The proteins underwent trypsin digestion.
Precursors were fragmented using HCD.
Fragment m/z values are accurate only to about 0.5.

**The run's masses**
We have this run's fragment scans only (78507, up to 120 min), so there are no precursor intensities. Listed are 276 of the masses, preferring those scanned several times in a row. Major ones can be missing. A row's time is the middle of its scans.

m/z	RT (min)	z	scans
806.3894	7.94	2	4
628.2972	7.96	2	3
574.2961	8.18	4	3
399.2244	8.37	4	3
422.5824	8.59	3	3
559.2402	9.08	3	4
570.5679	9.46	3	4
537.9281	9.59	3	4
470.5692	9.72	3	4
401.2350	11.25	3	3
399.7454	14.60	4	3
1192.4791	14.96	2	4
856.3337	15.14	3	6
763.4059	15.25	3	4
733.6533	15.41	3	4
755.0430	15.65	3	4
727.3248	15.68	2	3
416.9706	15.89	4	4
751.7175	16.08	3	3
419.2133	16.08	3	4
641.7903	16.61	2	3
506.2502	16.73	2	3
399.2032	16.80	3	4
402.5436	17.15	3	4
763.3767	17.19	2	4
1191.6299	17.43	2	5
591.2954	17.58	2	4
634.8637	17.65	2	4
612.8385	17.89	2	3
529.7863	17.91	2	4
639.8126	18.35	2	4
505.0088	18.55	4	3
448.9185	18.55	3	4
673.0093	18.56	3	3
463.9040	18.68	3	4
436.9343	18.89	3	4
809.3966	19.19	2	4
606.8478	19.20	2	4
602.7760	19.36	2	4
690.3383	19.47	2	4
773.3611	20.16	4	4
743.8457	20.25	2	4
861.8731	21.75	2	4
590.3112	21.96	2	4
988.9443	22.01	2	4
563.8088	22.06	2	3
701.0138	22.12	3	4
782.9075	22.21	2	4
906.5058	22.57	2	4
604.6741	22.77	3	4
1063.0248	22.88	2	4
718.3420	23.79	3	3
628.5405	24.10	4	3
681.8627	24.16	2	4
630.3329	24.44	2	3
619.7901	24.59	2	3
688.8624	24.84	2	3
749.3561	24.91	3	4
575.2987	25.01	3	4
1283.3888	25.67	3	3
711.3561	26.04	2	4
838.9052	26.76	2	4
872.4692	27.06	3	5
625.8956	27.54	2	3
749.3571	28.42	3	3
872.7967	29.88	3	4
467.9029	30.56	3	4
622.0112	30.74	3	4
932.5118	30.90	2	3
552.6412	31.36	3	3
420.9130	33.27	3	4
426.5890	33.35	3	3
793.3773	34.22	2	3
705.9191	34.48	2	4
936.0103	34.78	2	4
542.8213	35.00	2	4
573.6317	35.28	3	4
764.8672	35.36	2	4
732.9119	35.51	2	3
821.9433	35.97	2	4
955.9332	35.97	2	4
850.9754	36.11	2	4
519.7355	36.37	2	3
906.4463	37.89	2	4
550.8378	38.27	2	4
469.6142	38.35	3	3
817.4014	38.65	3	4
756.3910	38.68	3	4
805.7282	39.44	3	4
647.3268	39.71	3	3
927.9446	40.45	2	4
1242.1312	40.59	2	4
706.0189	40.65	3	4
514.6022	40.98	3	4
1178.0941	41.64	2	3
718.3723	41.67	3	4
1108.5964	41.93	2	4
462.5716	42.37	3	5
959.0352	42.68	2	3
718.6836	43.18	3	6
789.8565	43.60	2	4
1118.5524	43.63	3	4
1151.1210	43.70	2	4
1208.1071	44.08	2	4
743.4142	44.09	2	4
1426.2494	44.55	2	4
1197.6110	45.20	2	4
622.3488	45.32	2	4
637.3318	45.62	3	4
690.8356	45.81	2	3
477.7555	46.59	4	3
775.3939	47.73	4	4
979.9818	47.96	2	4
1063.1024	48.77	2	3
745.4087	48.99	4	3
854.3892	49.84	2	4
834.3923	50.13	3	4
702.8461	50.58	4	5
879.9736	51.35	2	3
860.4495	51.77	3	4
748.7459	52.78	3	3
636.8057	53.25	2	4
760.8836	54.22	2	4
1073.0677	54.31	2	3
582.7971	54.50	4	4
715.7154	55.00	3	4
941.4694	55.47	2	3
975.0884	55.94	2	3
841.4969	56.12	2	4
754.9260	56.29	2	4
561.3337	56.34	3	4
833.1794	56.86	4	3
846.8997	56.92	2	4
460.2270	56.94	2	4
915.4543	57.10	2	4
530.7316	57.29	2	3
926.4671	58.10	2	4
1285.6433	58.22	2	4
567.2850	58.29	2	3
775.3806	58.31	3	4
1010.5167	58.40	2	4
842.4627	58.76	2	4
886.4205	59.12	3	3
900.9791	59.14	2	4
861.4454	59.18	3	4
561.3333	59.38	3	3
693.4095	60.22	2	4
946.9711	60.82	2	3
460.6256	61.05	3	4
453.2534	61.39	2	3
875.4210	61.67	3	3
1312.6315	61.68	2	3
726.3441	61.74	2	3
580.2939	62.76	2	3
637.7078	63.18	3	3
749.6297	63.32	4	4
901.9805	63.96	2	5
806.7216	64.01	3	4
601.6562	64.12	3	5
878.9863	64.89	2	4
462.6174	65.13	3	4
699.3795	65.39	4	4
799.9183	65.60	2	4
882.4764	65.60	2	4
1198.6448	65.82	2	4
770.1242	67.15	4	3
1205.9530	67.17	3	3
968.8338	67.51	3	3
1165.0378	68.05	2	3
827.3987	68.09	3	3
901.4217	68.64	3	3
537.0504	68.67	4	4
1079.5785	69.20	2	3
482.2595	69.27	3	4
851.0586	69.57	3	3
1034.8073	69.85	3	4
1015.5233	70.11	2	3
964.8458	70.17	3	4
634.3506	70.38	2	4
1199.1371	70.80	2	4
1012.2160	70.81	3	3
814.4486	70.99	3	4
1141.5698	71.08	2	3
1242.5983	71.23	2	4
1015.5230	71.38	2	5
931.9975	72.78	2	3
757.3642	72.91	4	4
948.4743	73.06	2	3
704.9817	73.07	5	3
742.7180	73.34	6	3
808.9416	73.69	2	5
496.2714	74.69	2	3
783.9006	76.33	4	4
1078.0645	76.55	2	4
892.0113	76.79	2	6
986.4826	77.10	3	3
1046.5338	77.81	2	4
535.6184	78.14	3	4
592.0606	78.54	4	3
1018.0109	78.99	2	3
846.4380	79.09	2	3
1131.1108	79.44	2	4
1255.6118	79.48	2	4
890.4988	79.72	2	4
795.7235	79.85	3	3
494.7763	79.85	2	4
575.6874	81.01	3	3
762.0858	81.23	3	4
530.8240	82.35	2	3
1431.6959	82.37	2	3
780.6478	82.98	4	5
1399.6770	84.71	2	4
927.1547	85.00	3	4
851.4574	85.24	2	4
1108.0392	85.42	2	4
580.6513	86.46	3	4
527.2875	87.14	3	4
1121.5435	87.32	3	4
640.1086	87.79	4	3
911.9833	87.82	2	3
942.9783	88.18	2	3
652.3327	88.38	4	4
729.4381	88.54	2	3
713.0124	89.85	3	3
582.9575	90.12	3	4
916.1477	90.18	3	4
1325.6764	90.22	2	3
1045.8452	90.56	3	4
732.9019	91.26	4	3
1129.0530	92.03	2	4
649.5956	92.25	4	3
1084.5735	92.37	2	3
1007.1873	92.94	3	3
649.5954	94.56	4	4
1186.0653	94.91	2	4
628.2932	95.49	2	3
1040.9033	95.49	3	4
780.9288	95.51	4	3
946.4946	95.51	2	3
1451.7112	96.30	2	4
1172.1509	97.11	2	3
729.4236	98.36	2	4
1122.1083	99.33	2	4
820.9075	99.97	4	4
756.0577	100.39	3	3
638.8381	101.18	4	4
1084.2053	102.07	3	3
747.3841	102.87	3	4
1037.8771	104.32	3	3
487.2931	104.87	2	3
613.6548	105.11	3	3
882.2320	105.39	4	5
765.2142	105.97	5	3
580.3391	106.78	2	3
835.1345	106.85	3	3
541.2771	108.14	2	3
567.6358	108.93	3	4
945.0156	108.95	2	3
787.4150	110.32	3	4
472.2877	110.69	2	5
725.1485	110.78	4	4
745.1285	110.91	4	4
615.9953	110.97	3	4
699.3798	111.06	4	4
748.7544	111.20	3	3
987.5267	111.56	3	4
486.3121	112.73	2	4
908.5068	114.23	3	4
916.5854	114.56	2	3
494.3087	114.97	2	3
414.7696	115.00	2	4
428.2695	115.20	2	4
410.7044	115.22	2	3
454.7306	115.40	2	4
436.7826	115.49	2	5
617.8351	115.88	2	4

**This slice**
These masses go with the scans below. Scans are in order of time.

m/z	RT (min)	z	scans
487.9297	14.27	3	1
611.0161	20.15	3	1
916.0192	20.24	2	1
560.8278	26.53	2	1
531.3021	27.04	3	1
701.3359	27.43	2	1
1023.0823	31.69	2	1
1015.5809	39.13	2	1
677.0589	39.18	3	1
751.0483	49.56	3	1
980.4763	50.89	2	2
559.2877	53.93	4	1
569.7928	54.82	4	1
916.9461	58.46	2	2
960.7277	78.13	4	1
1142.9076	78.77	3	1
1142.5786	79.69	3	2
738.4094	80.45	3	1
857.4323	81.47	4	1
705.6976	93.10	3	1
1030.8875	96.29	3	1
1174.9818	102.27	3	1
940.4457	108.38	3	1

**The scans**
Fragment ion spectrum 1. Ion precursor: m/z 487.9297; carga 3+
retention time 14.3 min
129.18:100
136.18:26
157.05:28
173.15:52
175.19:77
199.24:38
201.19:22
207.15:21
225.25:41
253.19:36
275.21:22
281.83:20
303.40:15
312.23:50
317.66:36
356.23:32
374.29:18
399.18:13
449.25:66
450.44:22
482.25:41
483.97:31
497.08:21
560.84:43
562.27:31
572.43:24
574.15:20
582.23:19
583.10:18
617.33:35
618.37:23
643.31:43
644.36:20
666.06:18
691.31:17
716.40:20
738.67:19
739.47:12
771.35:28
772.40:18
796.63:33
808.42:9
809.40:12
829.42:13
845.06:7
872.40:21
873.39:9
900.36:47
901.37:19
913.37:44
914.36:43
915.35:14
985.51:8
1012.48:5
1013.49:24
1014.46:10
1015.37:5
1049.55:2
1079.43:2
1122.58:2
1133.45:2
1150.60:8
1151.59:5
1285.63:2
Candidate: LLRMEQELHHR
Match confidence: confident, 99%
Ions assigned:
157.05 → y1-H2O or y2^2
175.19 → y1
199.24 → a2
225.25 → y3^2
281.83 → y4^2
312.23 → y2
449.25 → y3
450.44 → y3+i
482.25 → precursor-H2O^3
562.27 → y4
643.31 → b5
691.31 → y5
771.35 → b6
772.40 → b6+i
900.36 → b7
901.37 → b7+i
1013.49 → b8
1014.46 → b8+i
1079.43 → y8
1122.58 → a9
1133.45 → b9-NH3
1150.60 → b9
1151.59 → b9+i

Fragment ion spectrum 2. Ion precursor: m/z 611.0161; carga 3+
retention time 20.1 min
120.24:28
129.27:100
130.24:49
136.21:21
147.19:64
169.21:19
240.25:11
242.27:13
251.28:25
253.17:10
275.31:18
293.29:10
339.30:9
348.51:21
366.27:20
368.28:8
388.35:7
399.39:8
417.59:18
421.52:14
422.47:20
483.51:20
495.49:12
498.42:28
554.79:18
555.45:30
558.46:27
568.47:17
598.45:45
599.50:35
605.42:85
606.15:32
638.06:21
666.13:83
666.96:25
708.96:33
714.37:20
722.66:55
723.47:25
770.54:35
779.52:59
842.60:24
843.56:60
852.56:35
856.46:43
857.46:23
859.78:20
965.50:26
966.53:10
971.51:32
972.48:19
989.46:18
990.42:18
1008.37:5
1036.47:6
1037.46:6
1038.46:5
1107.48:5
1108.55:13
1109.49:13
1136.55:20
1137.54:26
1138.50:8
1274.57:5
Candidate: LTNRQTFQFHGILKK
Match confidence: confident, 99%
Ions assigned:
120.24 → Imm-F
147.19 → y1
251.28 → y4^2
275.31 → y2
348.51 → y6^2
388.35 → y3
495.49 → b8^2
558.46 → y5
605.42 → precursor-H2O^3
666.13 → b11^2
714.37 → b6
722.66 → b12^2
842.60 → y7
859.78 → y14^2
989.46 → b8
1136.55 → b9

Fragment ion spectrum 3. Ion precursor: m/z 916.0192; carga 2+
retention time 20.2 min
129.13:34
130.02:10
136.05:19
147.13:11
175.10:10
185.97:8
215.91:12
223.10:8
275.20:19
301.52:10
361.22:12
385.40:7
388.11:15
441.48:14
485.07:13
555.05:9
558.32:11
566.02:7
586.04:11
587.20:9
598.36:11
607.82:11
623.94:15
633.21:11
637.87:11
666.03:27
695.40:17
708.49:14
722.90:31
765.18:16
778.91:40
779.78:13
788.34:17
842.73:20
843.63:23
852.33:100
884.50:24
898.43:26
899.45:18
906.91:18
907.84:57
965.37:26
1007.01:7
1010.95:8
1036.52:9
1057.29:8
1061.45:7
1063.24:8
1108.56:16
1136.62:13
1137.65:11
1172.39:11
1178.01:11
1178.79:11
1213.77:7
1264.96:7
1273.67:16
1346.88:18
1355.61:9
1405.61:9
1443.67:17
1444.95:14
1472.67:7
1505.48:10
The same neutral mass as scan 2, in a different charge state and at about the same time. The peaks in common include that scan's b9, b11^2, y1, y2, y3 and y5.
Candidate: LTNRQTFQFHGILKK
Match confidence: confident, 99%
Ions assigned:
129.13 → y1-H2O
147.13 → y1
275.20 → y2
388.11 → y3
485.07 → b4
558.32 → y5
666.03 → b11^2
695.40 → y6
778.91 → b13^2
906.91 → precursor-H2O^2
907.84 → precursor-NH3^2
1136.62 → b9
1137.65 → b9+i
1273.67 → b10
1346.88 → y11
1443.67 → b12

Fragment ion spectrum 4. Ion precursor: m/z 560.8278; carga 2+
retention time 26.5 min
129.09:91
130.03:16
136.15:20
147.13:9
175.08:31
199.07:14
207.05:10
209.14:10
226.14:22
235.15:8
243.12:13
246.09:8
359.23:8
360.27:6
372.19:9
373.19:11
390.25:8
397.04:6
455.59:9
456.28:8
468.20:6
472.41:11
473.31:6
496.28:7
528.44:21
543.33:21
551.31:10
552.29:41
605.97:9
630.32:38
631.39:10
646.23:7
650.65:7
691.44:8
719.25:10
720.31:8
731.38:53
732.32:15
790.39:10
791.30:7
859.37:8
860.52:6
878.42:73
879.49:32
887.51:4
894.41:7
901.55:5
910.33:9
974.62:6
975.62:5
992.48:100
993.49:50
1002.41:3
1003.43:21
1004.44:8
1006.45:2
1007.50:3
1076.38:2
Candidate: KNFTSALLAR
Match confidence: confident, 99%
Ions assigned:
175.08 → y1
226.14 → b2-NH3
243.12 → b2
246.09 → y2
359.23 → y3
372.19 → b3-H2O
373.19 → b3-NH3
390.25 → b3
472.41 → y4
543.33 → y5
630.32 → y6
631.39 → y6+i
731.38 → y7
732.32 → y7+i
878.42 → y8
879.49 → y8+i
974.62 → y9-H2O
992.48 → y9
993.49 → y9+i

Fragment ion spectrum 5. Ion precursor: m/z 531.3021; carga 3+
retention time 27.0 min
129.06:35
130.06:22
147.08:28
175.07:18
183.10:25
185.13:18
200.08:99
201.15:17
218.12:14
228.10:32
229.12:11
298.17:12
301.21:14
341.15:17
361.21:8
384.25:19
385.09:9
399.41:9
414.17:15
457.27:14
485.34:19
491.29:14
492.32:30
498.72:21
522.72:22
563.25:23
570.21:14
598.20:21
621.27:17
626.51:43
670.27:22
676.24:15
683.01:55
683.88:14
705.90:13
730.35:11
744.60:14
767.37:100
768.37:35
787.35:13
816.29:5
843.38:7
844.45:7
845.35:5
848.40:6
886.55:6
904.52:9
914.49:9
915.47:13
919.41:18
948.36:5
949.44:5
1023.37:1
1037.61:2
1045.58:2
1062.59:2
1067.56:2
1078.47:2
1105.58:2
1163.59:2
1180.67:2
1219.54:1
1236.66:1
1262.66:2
Candidate: unidentified

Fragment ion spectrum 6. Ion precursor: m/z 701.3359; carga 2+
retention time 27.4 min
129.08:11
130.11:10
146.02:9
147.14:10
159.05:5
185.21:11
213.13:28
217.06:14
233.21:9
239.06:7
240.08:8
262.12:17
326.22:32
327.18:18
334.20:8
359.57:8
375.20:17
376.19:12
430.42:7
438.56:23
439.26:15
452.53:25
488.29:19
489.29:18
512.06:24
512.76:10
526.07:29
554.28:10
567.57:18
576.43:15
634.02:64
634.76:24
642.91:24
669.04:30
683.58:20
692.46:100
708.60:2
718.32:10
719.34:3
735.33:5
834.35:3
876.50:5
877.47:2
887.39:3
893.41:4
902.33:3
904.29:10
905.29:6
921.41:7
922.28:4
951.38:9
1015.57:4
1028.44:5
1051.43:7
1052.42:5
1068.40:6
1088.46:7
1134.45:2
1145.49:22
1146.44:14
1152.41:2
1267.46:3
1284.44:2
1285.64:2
Candidate: QQGHRQWFTDV
Match confidence: confident, 99%
Ions assigned:
159.05 → Imm-W
233.21 → y2
239.06 → b2-H2O
240.08 → b2-NH3
334.20 → y3
634.02 → b10-H2O^2
642.91 → b10^2
692.46 → precursor-H2O^2
718.32 → b6-NH3
719.34 → b6-NH3+i
735.33 → b6
893.41 → a7
904.29 → b7-NH3
905.29 → b7-NH3+i
921.41 → b7
922.28 → b7+i
951.38 → y7
1051.43 → b8-NH3
1052.42 → b8-NH3+i
1068.40 → b8
1088.46 → y8
1145.49 → y9
1146.44 → y9+i
1152.41 → b9-NH3
1267.46 → b10-NH3
1284.44 → b10

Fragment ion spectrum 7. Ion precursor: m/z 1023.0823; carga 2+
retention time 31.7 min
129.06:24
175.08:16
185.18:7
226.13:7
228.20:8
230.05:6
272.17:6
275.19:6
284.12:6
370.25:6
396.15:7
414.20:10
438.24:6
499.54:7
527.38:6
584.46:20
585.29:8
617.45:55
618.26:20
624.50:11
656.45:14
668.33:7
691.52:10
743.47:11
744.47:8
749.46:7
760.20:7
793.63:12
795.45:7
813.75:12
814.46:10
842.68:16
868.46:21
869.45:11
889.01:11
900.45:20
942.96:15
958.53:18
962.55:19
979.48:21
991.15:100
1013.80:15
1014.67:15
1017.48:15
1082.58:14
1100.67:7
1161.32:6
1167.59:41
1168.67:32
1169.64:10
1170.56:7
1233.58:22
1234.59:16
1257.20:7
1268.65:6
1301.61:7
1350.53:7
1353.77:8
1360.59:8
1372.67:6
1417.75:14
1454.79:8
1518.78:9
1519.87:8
Candidate: LATQLTGPVM(+15.99)PIRNVYKK
Match confidence: fairly confident, 90%
Ions assigned:
129.06 → y1-H2O
185.18 → b2
275.19 → y2
396.15 → b4-H2O
414.20 → b4
438.24 → y3
527.38 → b5
668.33 → b7-NH3
760.20 → y13^2
1017.48 → y8
1360.59 → y11
1417.75 → y12
1518.78 → y13
1519.87 → y13+i

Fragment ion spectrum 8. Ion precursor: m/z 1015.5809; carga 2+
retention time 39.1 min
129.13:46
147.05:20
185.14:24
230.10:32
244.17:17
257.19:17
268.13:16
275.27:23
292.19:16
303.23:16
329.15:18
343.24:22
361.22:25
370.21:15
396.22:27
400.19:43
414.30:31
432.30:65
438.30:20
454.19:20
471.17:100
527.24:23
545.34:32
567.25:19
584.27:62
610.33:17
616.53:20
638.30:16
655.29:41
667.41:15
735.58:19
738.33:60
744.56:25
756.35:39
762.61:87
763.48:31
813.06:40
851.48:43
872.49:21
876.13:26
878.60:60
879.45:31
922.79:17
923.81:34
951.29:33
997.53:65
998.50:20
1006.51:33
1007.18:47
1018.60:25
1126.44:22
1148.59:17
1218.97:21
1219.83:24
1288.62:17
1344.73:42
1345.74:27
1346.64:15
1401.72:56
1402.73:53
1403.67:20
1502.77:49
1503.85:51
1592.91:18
Relative to scan 7, this peptide measures about 15.00 Da lighter. Recurring here: scan 7's b2, b4, b5, y2 and y3. Shifted by that mass: that scan's y13 to 1503.85.
Candidate: LATQLTGPVMPIRN(+0.98)VYKK
Match confidence: leaning, 80%
Alternative assignments: LATQLTGPVMPIRNVYKK via the M+1 peak, doubtful, 10%
The extra dalton could be deamidation or an isotope peak.
Ions assigned, assuming the first:
129.13 → y1-H2O
147.05 → y1
185.14 → b2
257.19 → y2-H2O
268.13 → b3-H2O
275.27 → y2
396.22 → b4-H2O
414.30 → b4
438.30 → y3
527.24 → b5
610.33 → b6-H2O
667.41 → b7-H2O
878.60 → b16^2
923.81 → y16^2
1006.51 → precursor-H2O^2
1018.60 → y8
1503.85 → y13
1592.91 → b15

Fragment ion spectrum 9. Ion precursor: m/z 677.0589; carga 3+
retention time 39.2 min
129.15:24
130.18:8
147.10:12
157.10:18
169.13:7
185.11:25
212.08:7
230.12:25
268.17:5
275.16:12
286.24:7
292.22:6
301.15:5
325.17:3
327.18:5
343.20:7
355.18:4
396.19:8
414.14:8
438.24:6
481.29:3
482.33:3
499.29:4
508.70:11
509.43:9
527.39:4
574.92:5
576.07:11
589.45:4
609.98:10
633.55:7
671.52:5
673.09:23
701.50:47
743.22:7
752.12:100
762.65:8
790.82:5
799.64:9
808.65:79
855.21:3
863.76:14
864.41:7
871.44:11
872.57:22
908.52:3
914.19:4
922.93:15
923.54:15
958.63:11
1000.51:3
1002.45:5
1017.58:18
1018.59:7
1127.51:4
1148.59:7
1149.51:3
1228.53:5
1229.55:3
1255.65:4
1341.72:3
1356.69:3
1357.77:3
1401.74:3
Against scan 7, the neutral mass is about 16.00 Da lighter. Recurring here: that scan's b2, b4, b5, y2, y3 and y8. Moved by the same mass, divided by the ion's charge: scan 7's y12 to 1401.74, y13^2 to 752.12.
Candidate: LATQLTGPVMPIRNVYKK
Match confidence: confident, 99%
Ions assigned:
129.15 → y1-H2O
147.10 → y1
157.10 → a2
185.11 → b2
268.17 → b3-H2O
275.16 → y2
286.24 → b3
396.19 → b4-H2O
414.14 → b4
438.24 → y3
499.29 → a5
509.43 → y8^2 or b5-H2O
527.39 → b5
574.92 → y9^2
673.09 → y11^2
701.50 → y12^2
752.12 → y13^2
799.64 → y14-H2O^2
808.65 → y14^2
863.76 → y15-H2O^2
872.57 → y15^2
922.93 → y16^2
958.63 → y17^2
1000.51 → y8-NH3
1017.58 → y8
1018.59 → y8+i
1148.59 → y9
1149.51 → y9+i
1401.74 → y12

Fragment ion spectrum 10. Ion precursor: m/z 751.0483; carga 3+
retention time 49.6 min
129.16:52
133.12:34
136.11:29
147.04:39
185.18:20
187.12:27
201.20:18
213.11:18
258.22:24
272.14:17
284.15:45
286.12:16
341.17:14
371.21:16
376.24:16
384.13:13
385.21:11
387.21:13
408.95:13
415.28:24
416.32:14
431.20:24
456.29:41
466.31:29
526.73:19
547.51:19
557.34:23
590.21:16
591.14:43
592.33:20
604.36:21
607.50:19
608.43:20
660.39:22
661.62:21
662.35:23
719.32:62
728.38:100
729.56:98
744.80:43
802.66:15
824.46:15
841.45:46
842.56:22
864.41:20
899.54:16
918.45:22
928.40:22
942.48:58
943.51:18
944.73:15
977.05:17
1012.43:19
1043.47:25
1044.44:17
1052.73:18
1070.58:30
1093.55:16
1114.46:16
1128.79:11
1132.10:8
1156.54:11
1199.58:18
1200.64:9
Candidate: RDATFKPDYLDGLVM(+15.99)HVEK via the M+1 peak
Match confidence: confident, 99%
Ions assigned:
129.16 → a1 or y1-H2O
136.11 → Imm-Y
147.04 → y1
272.14 → b2
408.95 → b7^2
466.31 → b8^2
591.14 → b5
592.33 → b5+i
604.36 → b10^2
660.39 → y11^2 or y17^3
719.32 → b6
744.80 → precursor-H2O^3
928.40 → y8
1043.47 → y9
1044.44 → y9+i
1052.73 → b18^2
1156.54 → y10

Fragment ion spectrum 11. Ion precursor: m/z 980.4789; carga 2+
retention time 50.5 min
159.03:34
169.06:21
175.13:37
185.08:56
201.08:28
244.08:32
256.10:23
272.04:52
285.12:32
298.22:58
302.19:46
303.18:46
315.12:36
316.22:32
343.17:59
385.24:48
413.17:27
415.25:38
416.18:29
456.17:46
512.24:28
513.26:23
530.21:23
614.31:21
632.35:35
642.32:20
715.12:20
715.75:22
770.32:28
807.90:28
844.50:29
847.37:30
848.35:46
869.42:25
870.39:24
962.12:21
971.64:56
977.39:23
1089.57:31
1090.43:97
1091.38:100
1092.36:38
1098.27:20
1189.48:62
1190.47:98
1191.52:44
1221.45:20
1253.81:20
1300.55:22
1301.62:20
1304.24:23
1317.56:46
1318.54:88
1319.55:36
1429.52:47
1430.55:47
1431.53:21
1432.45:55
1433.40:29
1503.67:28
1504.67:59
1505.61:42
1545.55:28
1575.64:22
Candidate: IAEAAWQVNESTEN(+0.98)IGAR
Match confidence: doubtful, 30%
Alternative assignments: IAEAAWQVN(+0.98)ESTENIGAR, doubtful, 15%
Too few site-determining ions to place the modification firmly.
Ions assigned, assuming the first:
159.03 → Imm-W
175.13 → y1
185.08 → b2
285.12 → y3-H2O
303.18 → y3
385.24 → b4
416.18 → y4
456.17 → b5
614.31 → a6
642.32 → b6
770.32 → b7
848.35 → y8
869.42 → b8
971.64 → precursor-H2O^2
977.39 → y9
1091.38 → y10
1092.36 → y10+i
1190.47 → y11
1191.52 → y11+i
1300.55 → b12
1301.62 → b12+i
1318.54 → y12
1319.55 → y12+i
1429.52 → b13
1430.55 → b13+i
1504.67 → y13
1505.61 → y13+i
1575.64 → y14

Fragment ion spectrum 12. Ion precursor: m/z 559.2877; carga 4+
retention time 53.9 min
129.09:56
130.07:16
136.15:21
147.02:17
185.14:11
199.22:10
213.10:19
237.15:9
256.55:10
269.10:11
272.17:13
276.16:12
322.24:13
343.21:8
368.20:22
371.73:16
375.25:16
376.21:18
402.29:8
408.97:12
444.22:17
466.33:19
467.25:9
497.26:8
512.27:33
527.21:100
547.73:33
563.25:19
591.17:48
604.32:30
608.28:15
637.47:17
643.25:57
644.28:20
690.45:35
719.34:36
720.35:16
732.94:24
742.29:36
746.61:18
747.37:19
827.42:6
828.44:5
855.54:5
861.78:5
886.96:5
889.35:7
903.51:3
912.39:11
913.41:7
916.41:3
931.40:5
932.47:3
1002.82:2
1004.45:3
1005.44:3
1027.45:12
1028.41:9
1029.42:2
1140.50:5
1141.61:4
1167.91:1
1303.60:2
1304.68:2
Candidate: RDATFKPDYLDGLVMHVEK
Match confidence: confident, 99%
Ions assigned:
129.09 → a1 or y1-H2O
136.15 → Imm-Y
147.02 → y1
256.55 → y4^2
272.17 → b2
276.16 → y2
322.24 → y5^2
343.21 → b3
371.73 → y6^2
375.25 → y3
408.97 → b7^2
444.22 → b4
466.33 → b8^2
512.27 → y4
547.73 → b9^2
563.25 → a5
591.17 → b5
604.32 → b10^2
643.25 → y5
644.28 → y5+i
690.45 → b12^2
719.34 → b6
720.35 → b6+i
742.29 → y6
747.37 → b13^2
855.54 → y7
861.78 → b15^2
886.96 → y15-H2O^2
903.51 → a8
912.39 → y8
931.40 → b8
932.47 → b8+i
1027.45 → y9
1028.41 → y9+i
1140.50 → y10
1141.61 → y10+i
1303.60 → y11
1304.68 → y11+i

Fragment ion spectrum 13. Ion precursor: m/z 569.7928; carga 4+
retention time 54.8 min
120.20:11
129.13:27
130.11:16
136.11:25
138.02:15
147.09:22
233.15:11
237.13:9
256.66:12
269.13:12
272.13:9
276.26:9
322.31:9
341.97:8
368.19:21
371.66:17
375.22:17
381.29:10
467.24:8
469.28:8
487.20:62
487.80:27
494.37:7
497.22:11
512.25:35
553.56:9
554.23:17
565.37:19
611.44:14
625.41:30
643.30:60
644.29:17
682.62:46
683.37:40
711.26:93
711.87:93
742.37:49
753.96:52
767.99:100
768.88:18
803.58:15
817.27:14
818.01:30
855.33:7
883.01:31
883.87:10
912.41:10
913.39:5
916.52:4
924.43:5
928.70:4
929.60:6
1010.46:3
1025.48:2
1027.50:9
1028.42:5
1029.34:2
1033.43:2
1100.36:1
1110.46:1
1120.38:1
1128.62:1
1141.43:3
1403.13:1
Candidate: (+42.01)-RDATFKPDYLDGLVMHVEK
Match confidence: doubtful, 25%
Ions assigned:
120.20 → Imm-F
129.13 → y1-H2O
136.11 → Imm-Y
147.09 → y1
256.66 → y4^2
276.26 → y2
322.31 → y5^2
368.19 → b3-NH3
371.66 → y6^2
375.22 → y3
381.29 → b6^2
469.28 → b4-NH3
487.20 → b8^2
494.37 → y4-H2O
512.25 → y4
565.37 → precursor-H2O^4
625.41 → b10^2
643.30 → y5
644.29 → y5+i
682.62 → b11^2
711.26 → b12^2
742.37 → y6
767.99 → b13^2
817.27 → b14^2
855.33 → y7
883.01 → b15^2
912.41 → y8
913.39 → y8+i
1010.46 → y9-NH3
1027.50 → y9
1028.42 → y9+i

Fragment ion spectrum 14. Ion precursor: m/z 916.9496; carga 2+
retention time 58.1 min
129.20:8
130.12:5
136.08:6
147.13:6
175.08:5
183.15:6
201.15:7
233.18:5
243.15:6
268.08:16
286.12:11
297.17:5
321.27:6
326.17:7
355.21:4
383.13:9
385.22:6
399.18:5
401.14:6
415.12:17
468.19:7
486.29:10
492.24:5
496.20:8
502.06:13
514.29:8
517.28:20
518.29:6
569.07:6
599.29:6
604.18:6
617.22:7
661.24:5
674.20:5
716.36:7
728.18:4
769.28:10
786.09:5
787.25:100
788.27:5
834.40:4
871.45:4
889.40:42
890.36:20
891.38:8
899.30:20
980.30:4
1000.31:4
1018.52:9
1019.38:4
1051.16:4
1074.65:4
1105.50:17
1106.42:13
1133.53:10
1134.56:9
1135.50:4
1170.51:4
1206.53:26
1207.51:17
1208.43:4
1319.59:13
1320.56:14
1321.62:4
Candidate: not identified

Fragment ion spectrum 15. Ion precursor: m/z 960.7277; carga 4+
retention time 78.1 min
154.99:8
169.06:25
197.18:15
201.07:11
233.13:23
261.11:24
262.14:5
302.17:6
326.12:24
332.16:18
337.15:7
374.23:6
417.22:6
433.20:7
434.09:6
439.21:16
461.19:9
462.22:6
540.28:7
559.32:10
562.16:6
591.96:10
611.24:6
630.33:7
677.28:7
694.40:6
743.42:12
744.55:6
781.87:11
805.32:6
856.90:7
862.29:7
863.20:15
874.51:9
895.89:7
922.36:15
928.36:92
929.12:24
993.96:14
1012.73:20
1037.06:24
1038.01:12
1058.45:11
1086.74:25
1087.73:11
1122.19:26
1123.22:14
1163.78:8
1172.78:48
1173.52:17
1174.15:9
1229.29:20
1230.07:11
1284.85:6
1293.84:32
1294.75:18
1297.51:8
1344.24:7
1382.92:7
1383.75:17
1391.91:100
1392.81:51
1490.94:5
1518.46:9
Candidate: unidentified

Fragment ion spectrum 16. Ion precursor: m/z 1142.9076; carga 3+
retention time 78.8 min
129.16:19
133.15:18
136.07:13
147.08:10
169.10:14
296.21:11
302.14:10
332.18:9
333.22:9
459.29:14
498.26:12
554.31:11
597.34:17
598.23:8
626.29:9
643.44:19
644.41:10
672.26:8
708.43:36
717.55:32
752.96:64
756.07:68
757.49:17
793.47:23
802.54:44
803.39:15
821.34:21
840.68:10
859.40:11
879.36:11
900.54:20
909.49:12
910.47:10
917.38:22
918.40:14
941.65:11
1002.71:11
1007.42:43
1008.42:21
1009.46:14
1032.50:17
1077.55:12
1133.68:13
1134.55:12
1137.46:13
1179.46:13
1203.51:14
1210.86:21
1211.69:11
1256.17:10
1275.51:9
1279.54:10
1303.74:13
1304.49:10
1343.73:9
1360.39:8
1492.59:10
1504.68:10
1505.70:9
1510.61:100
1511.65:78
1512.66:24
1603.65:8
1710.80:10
Candidate: KTAEDYLGEPVTEAVITVPAYFN(+0.98)DAQRQATK
Match confidence: fairly confident, 85%
Alternative assignments: KTAEDYLGEPVTEAVITVPAYFNDAQRQ(+0.98)ATK, doubtful, 5%; KTAEDYLGEPVTEAVITVPAYFNDAQ(+0.98)RQATK, doubtful, 5%
Too few site-determining ions to place the modification firmly.
Ions assigned, assuming the first:
129.16 → y1-H2O
136.07 → Imm-Y
147.08 → y1
302.14 → y3-NH3 or y5^2
459.29 → y8^2
708.43 → b6 or y19^3
717.55 → b13^2
752.96 → b14^2
756.07 → y13^2
793.47 → b15-H2O^2 or a7
802.54 → y7 or b15^2
821.34 → b7
859.40 → b16^2
900.54 → b17-H2O^2 or y8-NH3
909.49 → b17^2
917.38 → y8
918.40 → y8+i
1007.42 → b9 or b19^2
1032.50 → y9
1179.46 → y10
1203.51 → b11
1210.86 → y22^2
1275.51 → y23^2
1303.74 → y24^2
1360.39 → y25^2
1492.59 → y13-H2O
1504.68 → b14
1505.70 → b14+i
1510.61 → y13
1511.65 → y13+i
1603.65 → b15
1710.80 → y15

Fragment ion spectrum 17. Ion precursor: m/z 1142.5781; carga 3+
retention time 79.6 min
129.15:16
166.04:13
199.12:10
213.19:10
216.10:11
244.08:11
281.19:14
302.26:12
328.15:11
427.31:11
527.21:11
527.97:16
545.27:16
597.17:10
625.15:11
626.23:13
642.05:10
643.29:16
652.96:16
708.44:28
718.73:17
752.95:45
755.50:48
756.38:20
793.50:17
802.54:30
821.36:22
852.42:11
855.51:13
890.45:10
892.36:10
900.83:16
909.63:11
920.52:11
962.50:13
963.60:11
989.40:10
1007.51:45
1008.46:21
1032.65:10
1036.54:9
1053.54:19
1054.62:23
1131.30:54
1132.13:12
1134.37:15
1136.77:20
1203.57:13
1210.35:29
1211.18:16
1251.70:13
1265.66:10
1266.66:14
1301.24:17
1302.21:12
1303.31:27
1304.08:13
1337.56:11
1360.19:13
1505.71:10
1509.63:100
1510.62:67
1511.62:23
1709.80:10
Against scan 16, the neutral mass is about 0.99 Da lighter. Shared peaks include scan 16's b7, b11, b14^2, b17^2, y24^2 and y25^2.
Candidate: KTAEDYLGEPVTEAVITVPAYFNDAQRQATK
Match confidence: fairly confident, 90%
Ions assigned:
129.15 → y1-H2O
213.19 → b2-NH3
302.26 → y5^2 or y3-NH3
527.21 → b5-H2O
545.27 → b5
652.96 → b12^2
708.44 → b6
752.95 → b14^2
755.50 → y13^2
793.50 → b15-H2O^2 or a7
802.54 → y7 or b15^2
821.36 → b7
855.51 → y15^2
909.63 → b17^2
989.40 → b9-H2O
1007.51 → b9 or b19^2
1136.77 → precursor-H2O^3
1203.57 → b11
1210.35 → y22^2
1303.31 → y24^2
1360.19 → y25^2
1509.63 → y13
1510.62 → y13+i
1709.80 → y15

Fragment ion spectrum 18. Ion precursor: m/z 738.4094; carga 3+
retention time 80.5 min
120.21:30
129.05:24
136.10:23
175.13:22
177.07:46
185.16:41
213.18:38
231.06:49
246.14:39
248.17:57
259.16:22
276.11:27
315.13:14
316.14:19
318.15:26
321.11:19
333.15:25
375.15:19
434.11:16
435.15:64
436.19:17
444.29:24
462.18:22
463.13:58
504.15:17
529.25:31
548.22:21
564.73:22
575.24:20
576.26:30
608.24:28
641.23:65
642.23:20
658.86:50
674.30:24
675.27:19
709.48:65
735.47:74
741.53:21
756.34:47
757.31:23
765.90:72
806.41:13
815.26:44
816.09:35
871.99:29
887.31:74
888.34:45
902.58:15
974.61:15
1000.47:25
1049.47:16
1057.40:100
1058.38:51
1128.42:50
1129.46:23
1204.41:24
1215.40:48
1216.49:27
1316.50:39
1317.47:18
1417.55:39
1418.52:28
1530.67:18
Candidate: KKLQ(+0.98)EQLMGAVVMEKPNIR
Match confidence: tentative, 60%
Alternative assignments: KKLQEQ(+0.98)LMGAVVMEKPNIR, doubtful, 30%
Too few site-determining ions to place the modification firmly.
Ions assigned, assuming the first:
129.05 → b2^2
435.15 → b7^2
444.29 → y7^2
529.25 → b9^2 or y14^3
564.73 → b10^2
756.34 → y6
757.31 → y6+i
887.31 → y7
888.34 → y7+i
1000.47 → b8
1057.40 → b9
1058.38 → b9+i
1128.42 → b10
1129.46 → b10+i

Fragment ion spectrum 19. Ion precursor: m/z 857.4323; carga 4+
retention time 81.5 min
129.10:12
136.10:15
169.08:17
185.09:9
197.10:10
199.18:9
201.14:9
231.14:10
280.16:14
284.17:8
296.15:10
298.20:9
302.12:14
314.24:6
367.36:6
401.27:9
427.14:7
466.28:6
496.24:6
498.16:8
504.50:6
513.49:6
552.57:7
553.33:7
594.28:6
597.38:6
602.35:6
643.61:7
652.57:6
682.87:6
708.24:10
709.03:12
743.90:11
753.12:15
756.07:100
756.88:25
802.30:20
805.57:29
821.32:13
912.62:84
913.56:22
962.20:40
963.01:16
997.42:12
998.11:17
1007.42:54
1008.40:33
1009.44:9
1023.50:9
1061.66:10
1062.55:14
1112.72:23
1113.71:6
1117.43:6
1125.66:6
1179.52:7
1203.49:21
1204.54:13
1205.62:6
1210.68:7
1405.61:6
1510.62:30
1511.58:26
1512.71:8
Same neutral mass as scan 16, at another charge, but 3 min later. Shared peaks include scan 16's b7, b11, b14^2, y10, y13, y13^2 and y22^2.
Candidate: KTAEDYLGEPVTEAVITVPAYFN(+0.98)DAQRQATK
Match confidence: leaning, 65%
Alternative assignments: KTAEDYLGEPVTEAVITVPAYFNDAQRQ(+0.98)ATK, doubtful, 10%; KTAEDYLGEPVTEAVITVPAYFNDAQ(+0.98)RQATK, doubtful, 10%
Too few site-determining ions to place the modification firmly.
Ions assigned, assuming the first:
129.10 → y1-H2O
136.10 → Imm-Y
231.14 → y2-NH3
284.17 → b3-NH3
302.12 → y3-NH3 or y5^2
602.35 → b11^2
708.24 → b6
753.12 → b14^2
756.07 → y13^2
802.30 → y7 or b15^2
805.57 → y14^2
821.32 → b7
912.62 → y16^2
962.20 → y17^2
997.42 → y18^2
1007.42 → b9 or b19^2
1112.72 → y20^2
1179.52 → y10
1203.49 → b11
1204.54 → b11+i
1210.68 → y22^2
1405.61 → a13
1510.62 → y13
1511.58 → y13+i

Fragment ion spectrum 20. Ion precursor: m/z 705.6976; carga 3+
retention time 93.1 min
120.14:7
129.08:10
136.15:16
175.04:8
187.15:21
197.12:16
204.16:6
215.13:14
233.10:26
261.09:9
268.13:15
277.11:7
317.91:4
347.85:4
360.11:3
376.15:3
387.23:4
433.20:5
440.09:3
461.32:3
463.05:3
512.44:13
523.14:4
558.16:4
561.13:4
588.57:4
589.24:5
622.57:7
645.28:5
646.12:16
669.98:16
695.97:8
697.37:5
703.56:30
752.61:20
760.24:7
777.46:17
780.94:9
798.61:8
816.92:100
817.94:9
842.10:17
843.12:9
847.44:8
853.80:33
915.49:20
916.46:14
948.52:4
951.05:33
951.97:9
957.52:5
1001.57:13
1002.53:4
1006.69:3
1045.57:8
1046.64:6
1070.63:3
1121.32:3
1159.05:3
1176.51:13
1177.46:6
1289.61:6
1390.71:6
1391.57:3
Candidate: LTAFEYTIMETLIRNN(+0.98)GK
Match confidence: leaning, 75%
Alternative assignments: LTAFEYTIMETLIRN(+0.98)NGK, doubtful, 25%
Too few site-determining ions to place the modification firmly.
Ions assigned, assuming the first:
120.14 → Imm-F
129.08 → y1-H2O
136.15 → Imm-Y
187.15 → a2 or y2-NH3
197.12 → b2-H2O
204.16 → y2
215.13 → b2
268.13 → b3-H2O
523.14 → y9^2
589.24 → y5
645.28 → y11^2
695.97 → y12^2
777.46 → y13^2
842.10 → y14^2 or b14^2
915.49 → y15^2
951.05 → y16^2
1001.57 → y17^2
1045.57 → y9
1046.64 → y9+i
1070.63 → b9
1176.51 → y10
1177.46 → y10+i
1289.61 → y11
1390.71 → y12
1391.57 → y12+i

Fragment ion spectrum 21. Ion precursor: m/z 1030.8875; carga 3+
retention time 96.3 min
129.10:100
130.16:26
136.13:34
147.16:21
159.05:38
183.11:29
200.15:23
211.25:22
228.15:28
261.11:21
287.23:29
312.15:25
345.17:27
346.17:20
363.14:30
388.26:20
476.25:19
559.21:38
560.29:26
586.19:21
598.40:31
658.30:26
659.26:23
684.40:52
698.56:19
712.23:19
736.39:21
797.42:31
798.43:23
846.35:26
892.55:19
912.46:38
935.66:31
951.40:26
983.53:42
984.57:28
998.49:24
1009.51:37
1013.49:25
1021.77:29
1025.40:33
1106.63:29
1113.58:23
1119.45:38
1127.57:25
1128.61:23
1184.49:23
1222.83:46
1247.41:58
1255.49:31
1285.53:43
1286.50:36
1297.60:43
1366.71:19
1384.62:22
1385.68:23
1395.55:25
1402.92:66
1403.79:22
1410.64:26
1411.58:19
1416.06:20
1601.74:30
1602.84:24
Candidate: TGKPITPEAENAADWVLNSLADLPQAIKK
Match confidence: fairly confident, 90%
Ions assigned:
129.10 → y1-H2O
147.16 → y1
287.23 → b3
388.26 → y3
598.40 → b6
684.40 → y6
698.56 → b14^2
797.42 → y7
912.46 → y8
935.66 → y26^3
983.53 → y9
984.57 → y9+i
998.49 → b19^2
1247.41 → y23^2
1297.60 → y12 or y24^2
1395.55 → b14
1402.92 → y26^2
1410.64 → y13
1411.58 → y13+i

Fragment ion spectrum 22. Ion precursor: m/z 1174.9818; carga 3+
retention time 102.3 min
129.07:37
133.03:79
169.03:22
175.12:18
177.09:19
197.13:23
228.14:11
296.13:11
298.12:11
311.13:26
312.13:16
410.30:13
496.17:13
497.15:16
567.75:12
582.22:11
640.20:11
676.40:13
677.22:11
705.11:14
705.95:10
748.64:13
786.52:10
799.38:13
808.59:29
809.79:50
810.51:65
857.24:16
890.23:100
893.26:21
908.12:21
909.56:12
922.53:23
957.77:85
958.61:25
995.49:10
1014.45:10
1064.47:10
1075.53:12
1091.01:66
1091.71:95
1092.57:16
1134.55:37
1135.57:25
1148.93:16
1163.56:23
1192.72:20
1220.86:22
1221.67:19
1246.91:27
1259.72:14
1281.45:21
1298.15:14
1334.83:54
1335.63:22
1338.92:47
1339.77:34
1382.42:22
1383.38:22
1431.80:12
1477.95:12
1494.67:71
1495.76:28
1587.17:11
Candidate: unidentified

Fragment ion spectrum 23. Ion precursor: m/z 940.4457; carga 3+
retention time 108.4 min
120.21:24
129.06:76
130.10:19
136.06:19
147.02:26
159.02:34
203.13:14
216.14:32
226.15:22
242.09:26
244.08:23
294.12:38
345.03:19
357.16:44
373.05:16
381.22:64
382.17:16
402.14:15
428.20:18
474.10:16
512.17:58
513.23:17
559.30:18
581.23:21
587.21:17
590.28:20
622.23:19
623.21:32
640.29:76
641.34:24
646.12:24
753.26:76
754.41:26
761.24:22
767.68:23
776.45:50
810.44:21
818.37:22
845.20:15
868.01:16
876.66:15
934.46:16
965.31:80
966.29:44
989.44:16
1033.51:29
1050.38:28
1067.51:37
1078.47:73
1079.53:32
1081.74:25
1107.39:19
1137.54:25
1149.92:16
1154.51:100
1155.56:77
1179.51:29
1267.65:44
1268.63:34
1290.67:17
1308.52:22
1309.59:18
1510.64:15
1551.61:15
Candidate: KIDSDSDGFLTENELSQWIQMSFK via the M+1 peak
Match confidence: fairly confident, 90%
Ions assigned:
129.06 → y1-H2O
147.02 → y1
159.02 → Imm-W
242.09 → b2
294.12 → y2
357.16 → b3
381.22 → y3
382.17 → y3+i
512.17 → y4
513.23 → y4+i
559.30 → b5
590.28 → b11^2
622.23 → y5-H2O
623.21 → y5-NH3
640.29 → y5
641.34 → y5+i
753.26 → y6
754.41 → y6+i
761.24 → b7
776.45 → b14^2
818.37 → b8
876.66 → b16^2
965.31 → b9
966.29 → b9+i
1033.51 → b18^2
1050.38 → y8-NH3 or a10
1067.51 → y8
1078.47 → b10
1079.53 → b10+i
1137.54 → y9-NH3
1154.51 → y9
1155.56 → y9+i
1179.51 → b11
1267.65 → y10
1268.63 → y10+i
1308.52 → b12
1309.59 → b12+i
1510.64 → y12
1551.61 → b14

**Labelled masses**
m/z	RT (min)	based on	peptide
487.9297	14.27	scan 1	LLRMEQELHHR
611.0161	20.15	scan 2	LTNRQTFQFHGILKK
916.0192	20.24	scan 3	LTNRQTFQFHGILKK
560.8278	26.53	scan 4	KNFTSALLAR
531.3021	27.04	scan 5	unlabelled
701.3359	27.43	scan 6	QQGHRQWFTDV
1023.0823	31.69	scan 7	LATQLTGPVM(+15.99)PIRNVYKK
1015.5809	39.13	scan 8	LATQLTGPVMPIRN(+0.98)VYKK (uncertain)
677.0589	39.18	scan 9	LATQLTGPVMPIRNVYKK
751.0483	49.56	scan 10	RDATFKPDYLDGLVM(+15.99)HVEK via the M+1 peak
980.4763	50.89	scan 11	IAEAAWQVNESTEN(+0.98)IGAR (only a guess)
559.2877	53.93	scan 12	RDATFKPDYLDGLVMHVEK
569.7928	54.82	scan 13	(+42.01)-RDATFKPDYLDGLVMHVEK (only a guess)
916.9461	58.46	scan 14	unlabelled
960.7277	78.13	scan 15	unlabelled
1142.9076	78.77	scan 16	KTAEDYLGEPVTEAVITVPAYFN(+0.98)DAQRQATK (site uncertain)
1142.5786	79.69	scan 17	KTAEDYLGEPVTEAVITVPAYFNDAQRQATK
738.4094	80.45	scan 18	KKLQ(+0.98)EQLMGAVVMEKPNIR (site uncertain)
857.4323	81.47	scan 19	KTAEDYLGEPVTEAVITVPAYFN(+0.98)DAQRQATK (uncertain)
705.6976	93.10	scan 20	LTAFEYTIMETLIRNN(+0.98)GK (site uncertain)
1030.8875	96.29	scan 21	TGKPITPEAENAADWVLNSLADLPQAIKK
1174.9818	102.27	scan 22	unlabelled
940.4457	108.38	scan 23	KIDSDSDGFLTENELSQWIQMSFK via the M+1 peak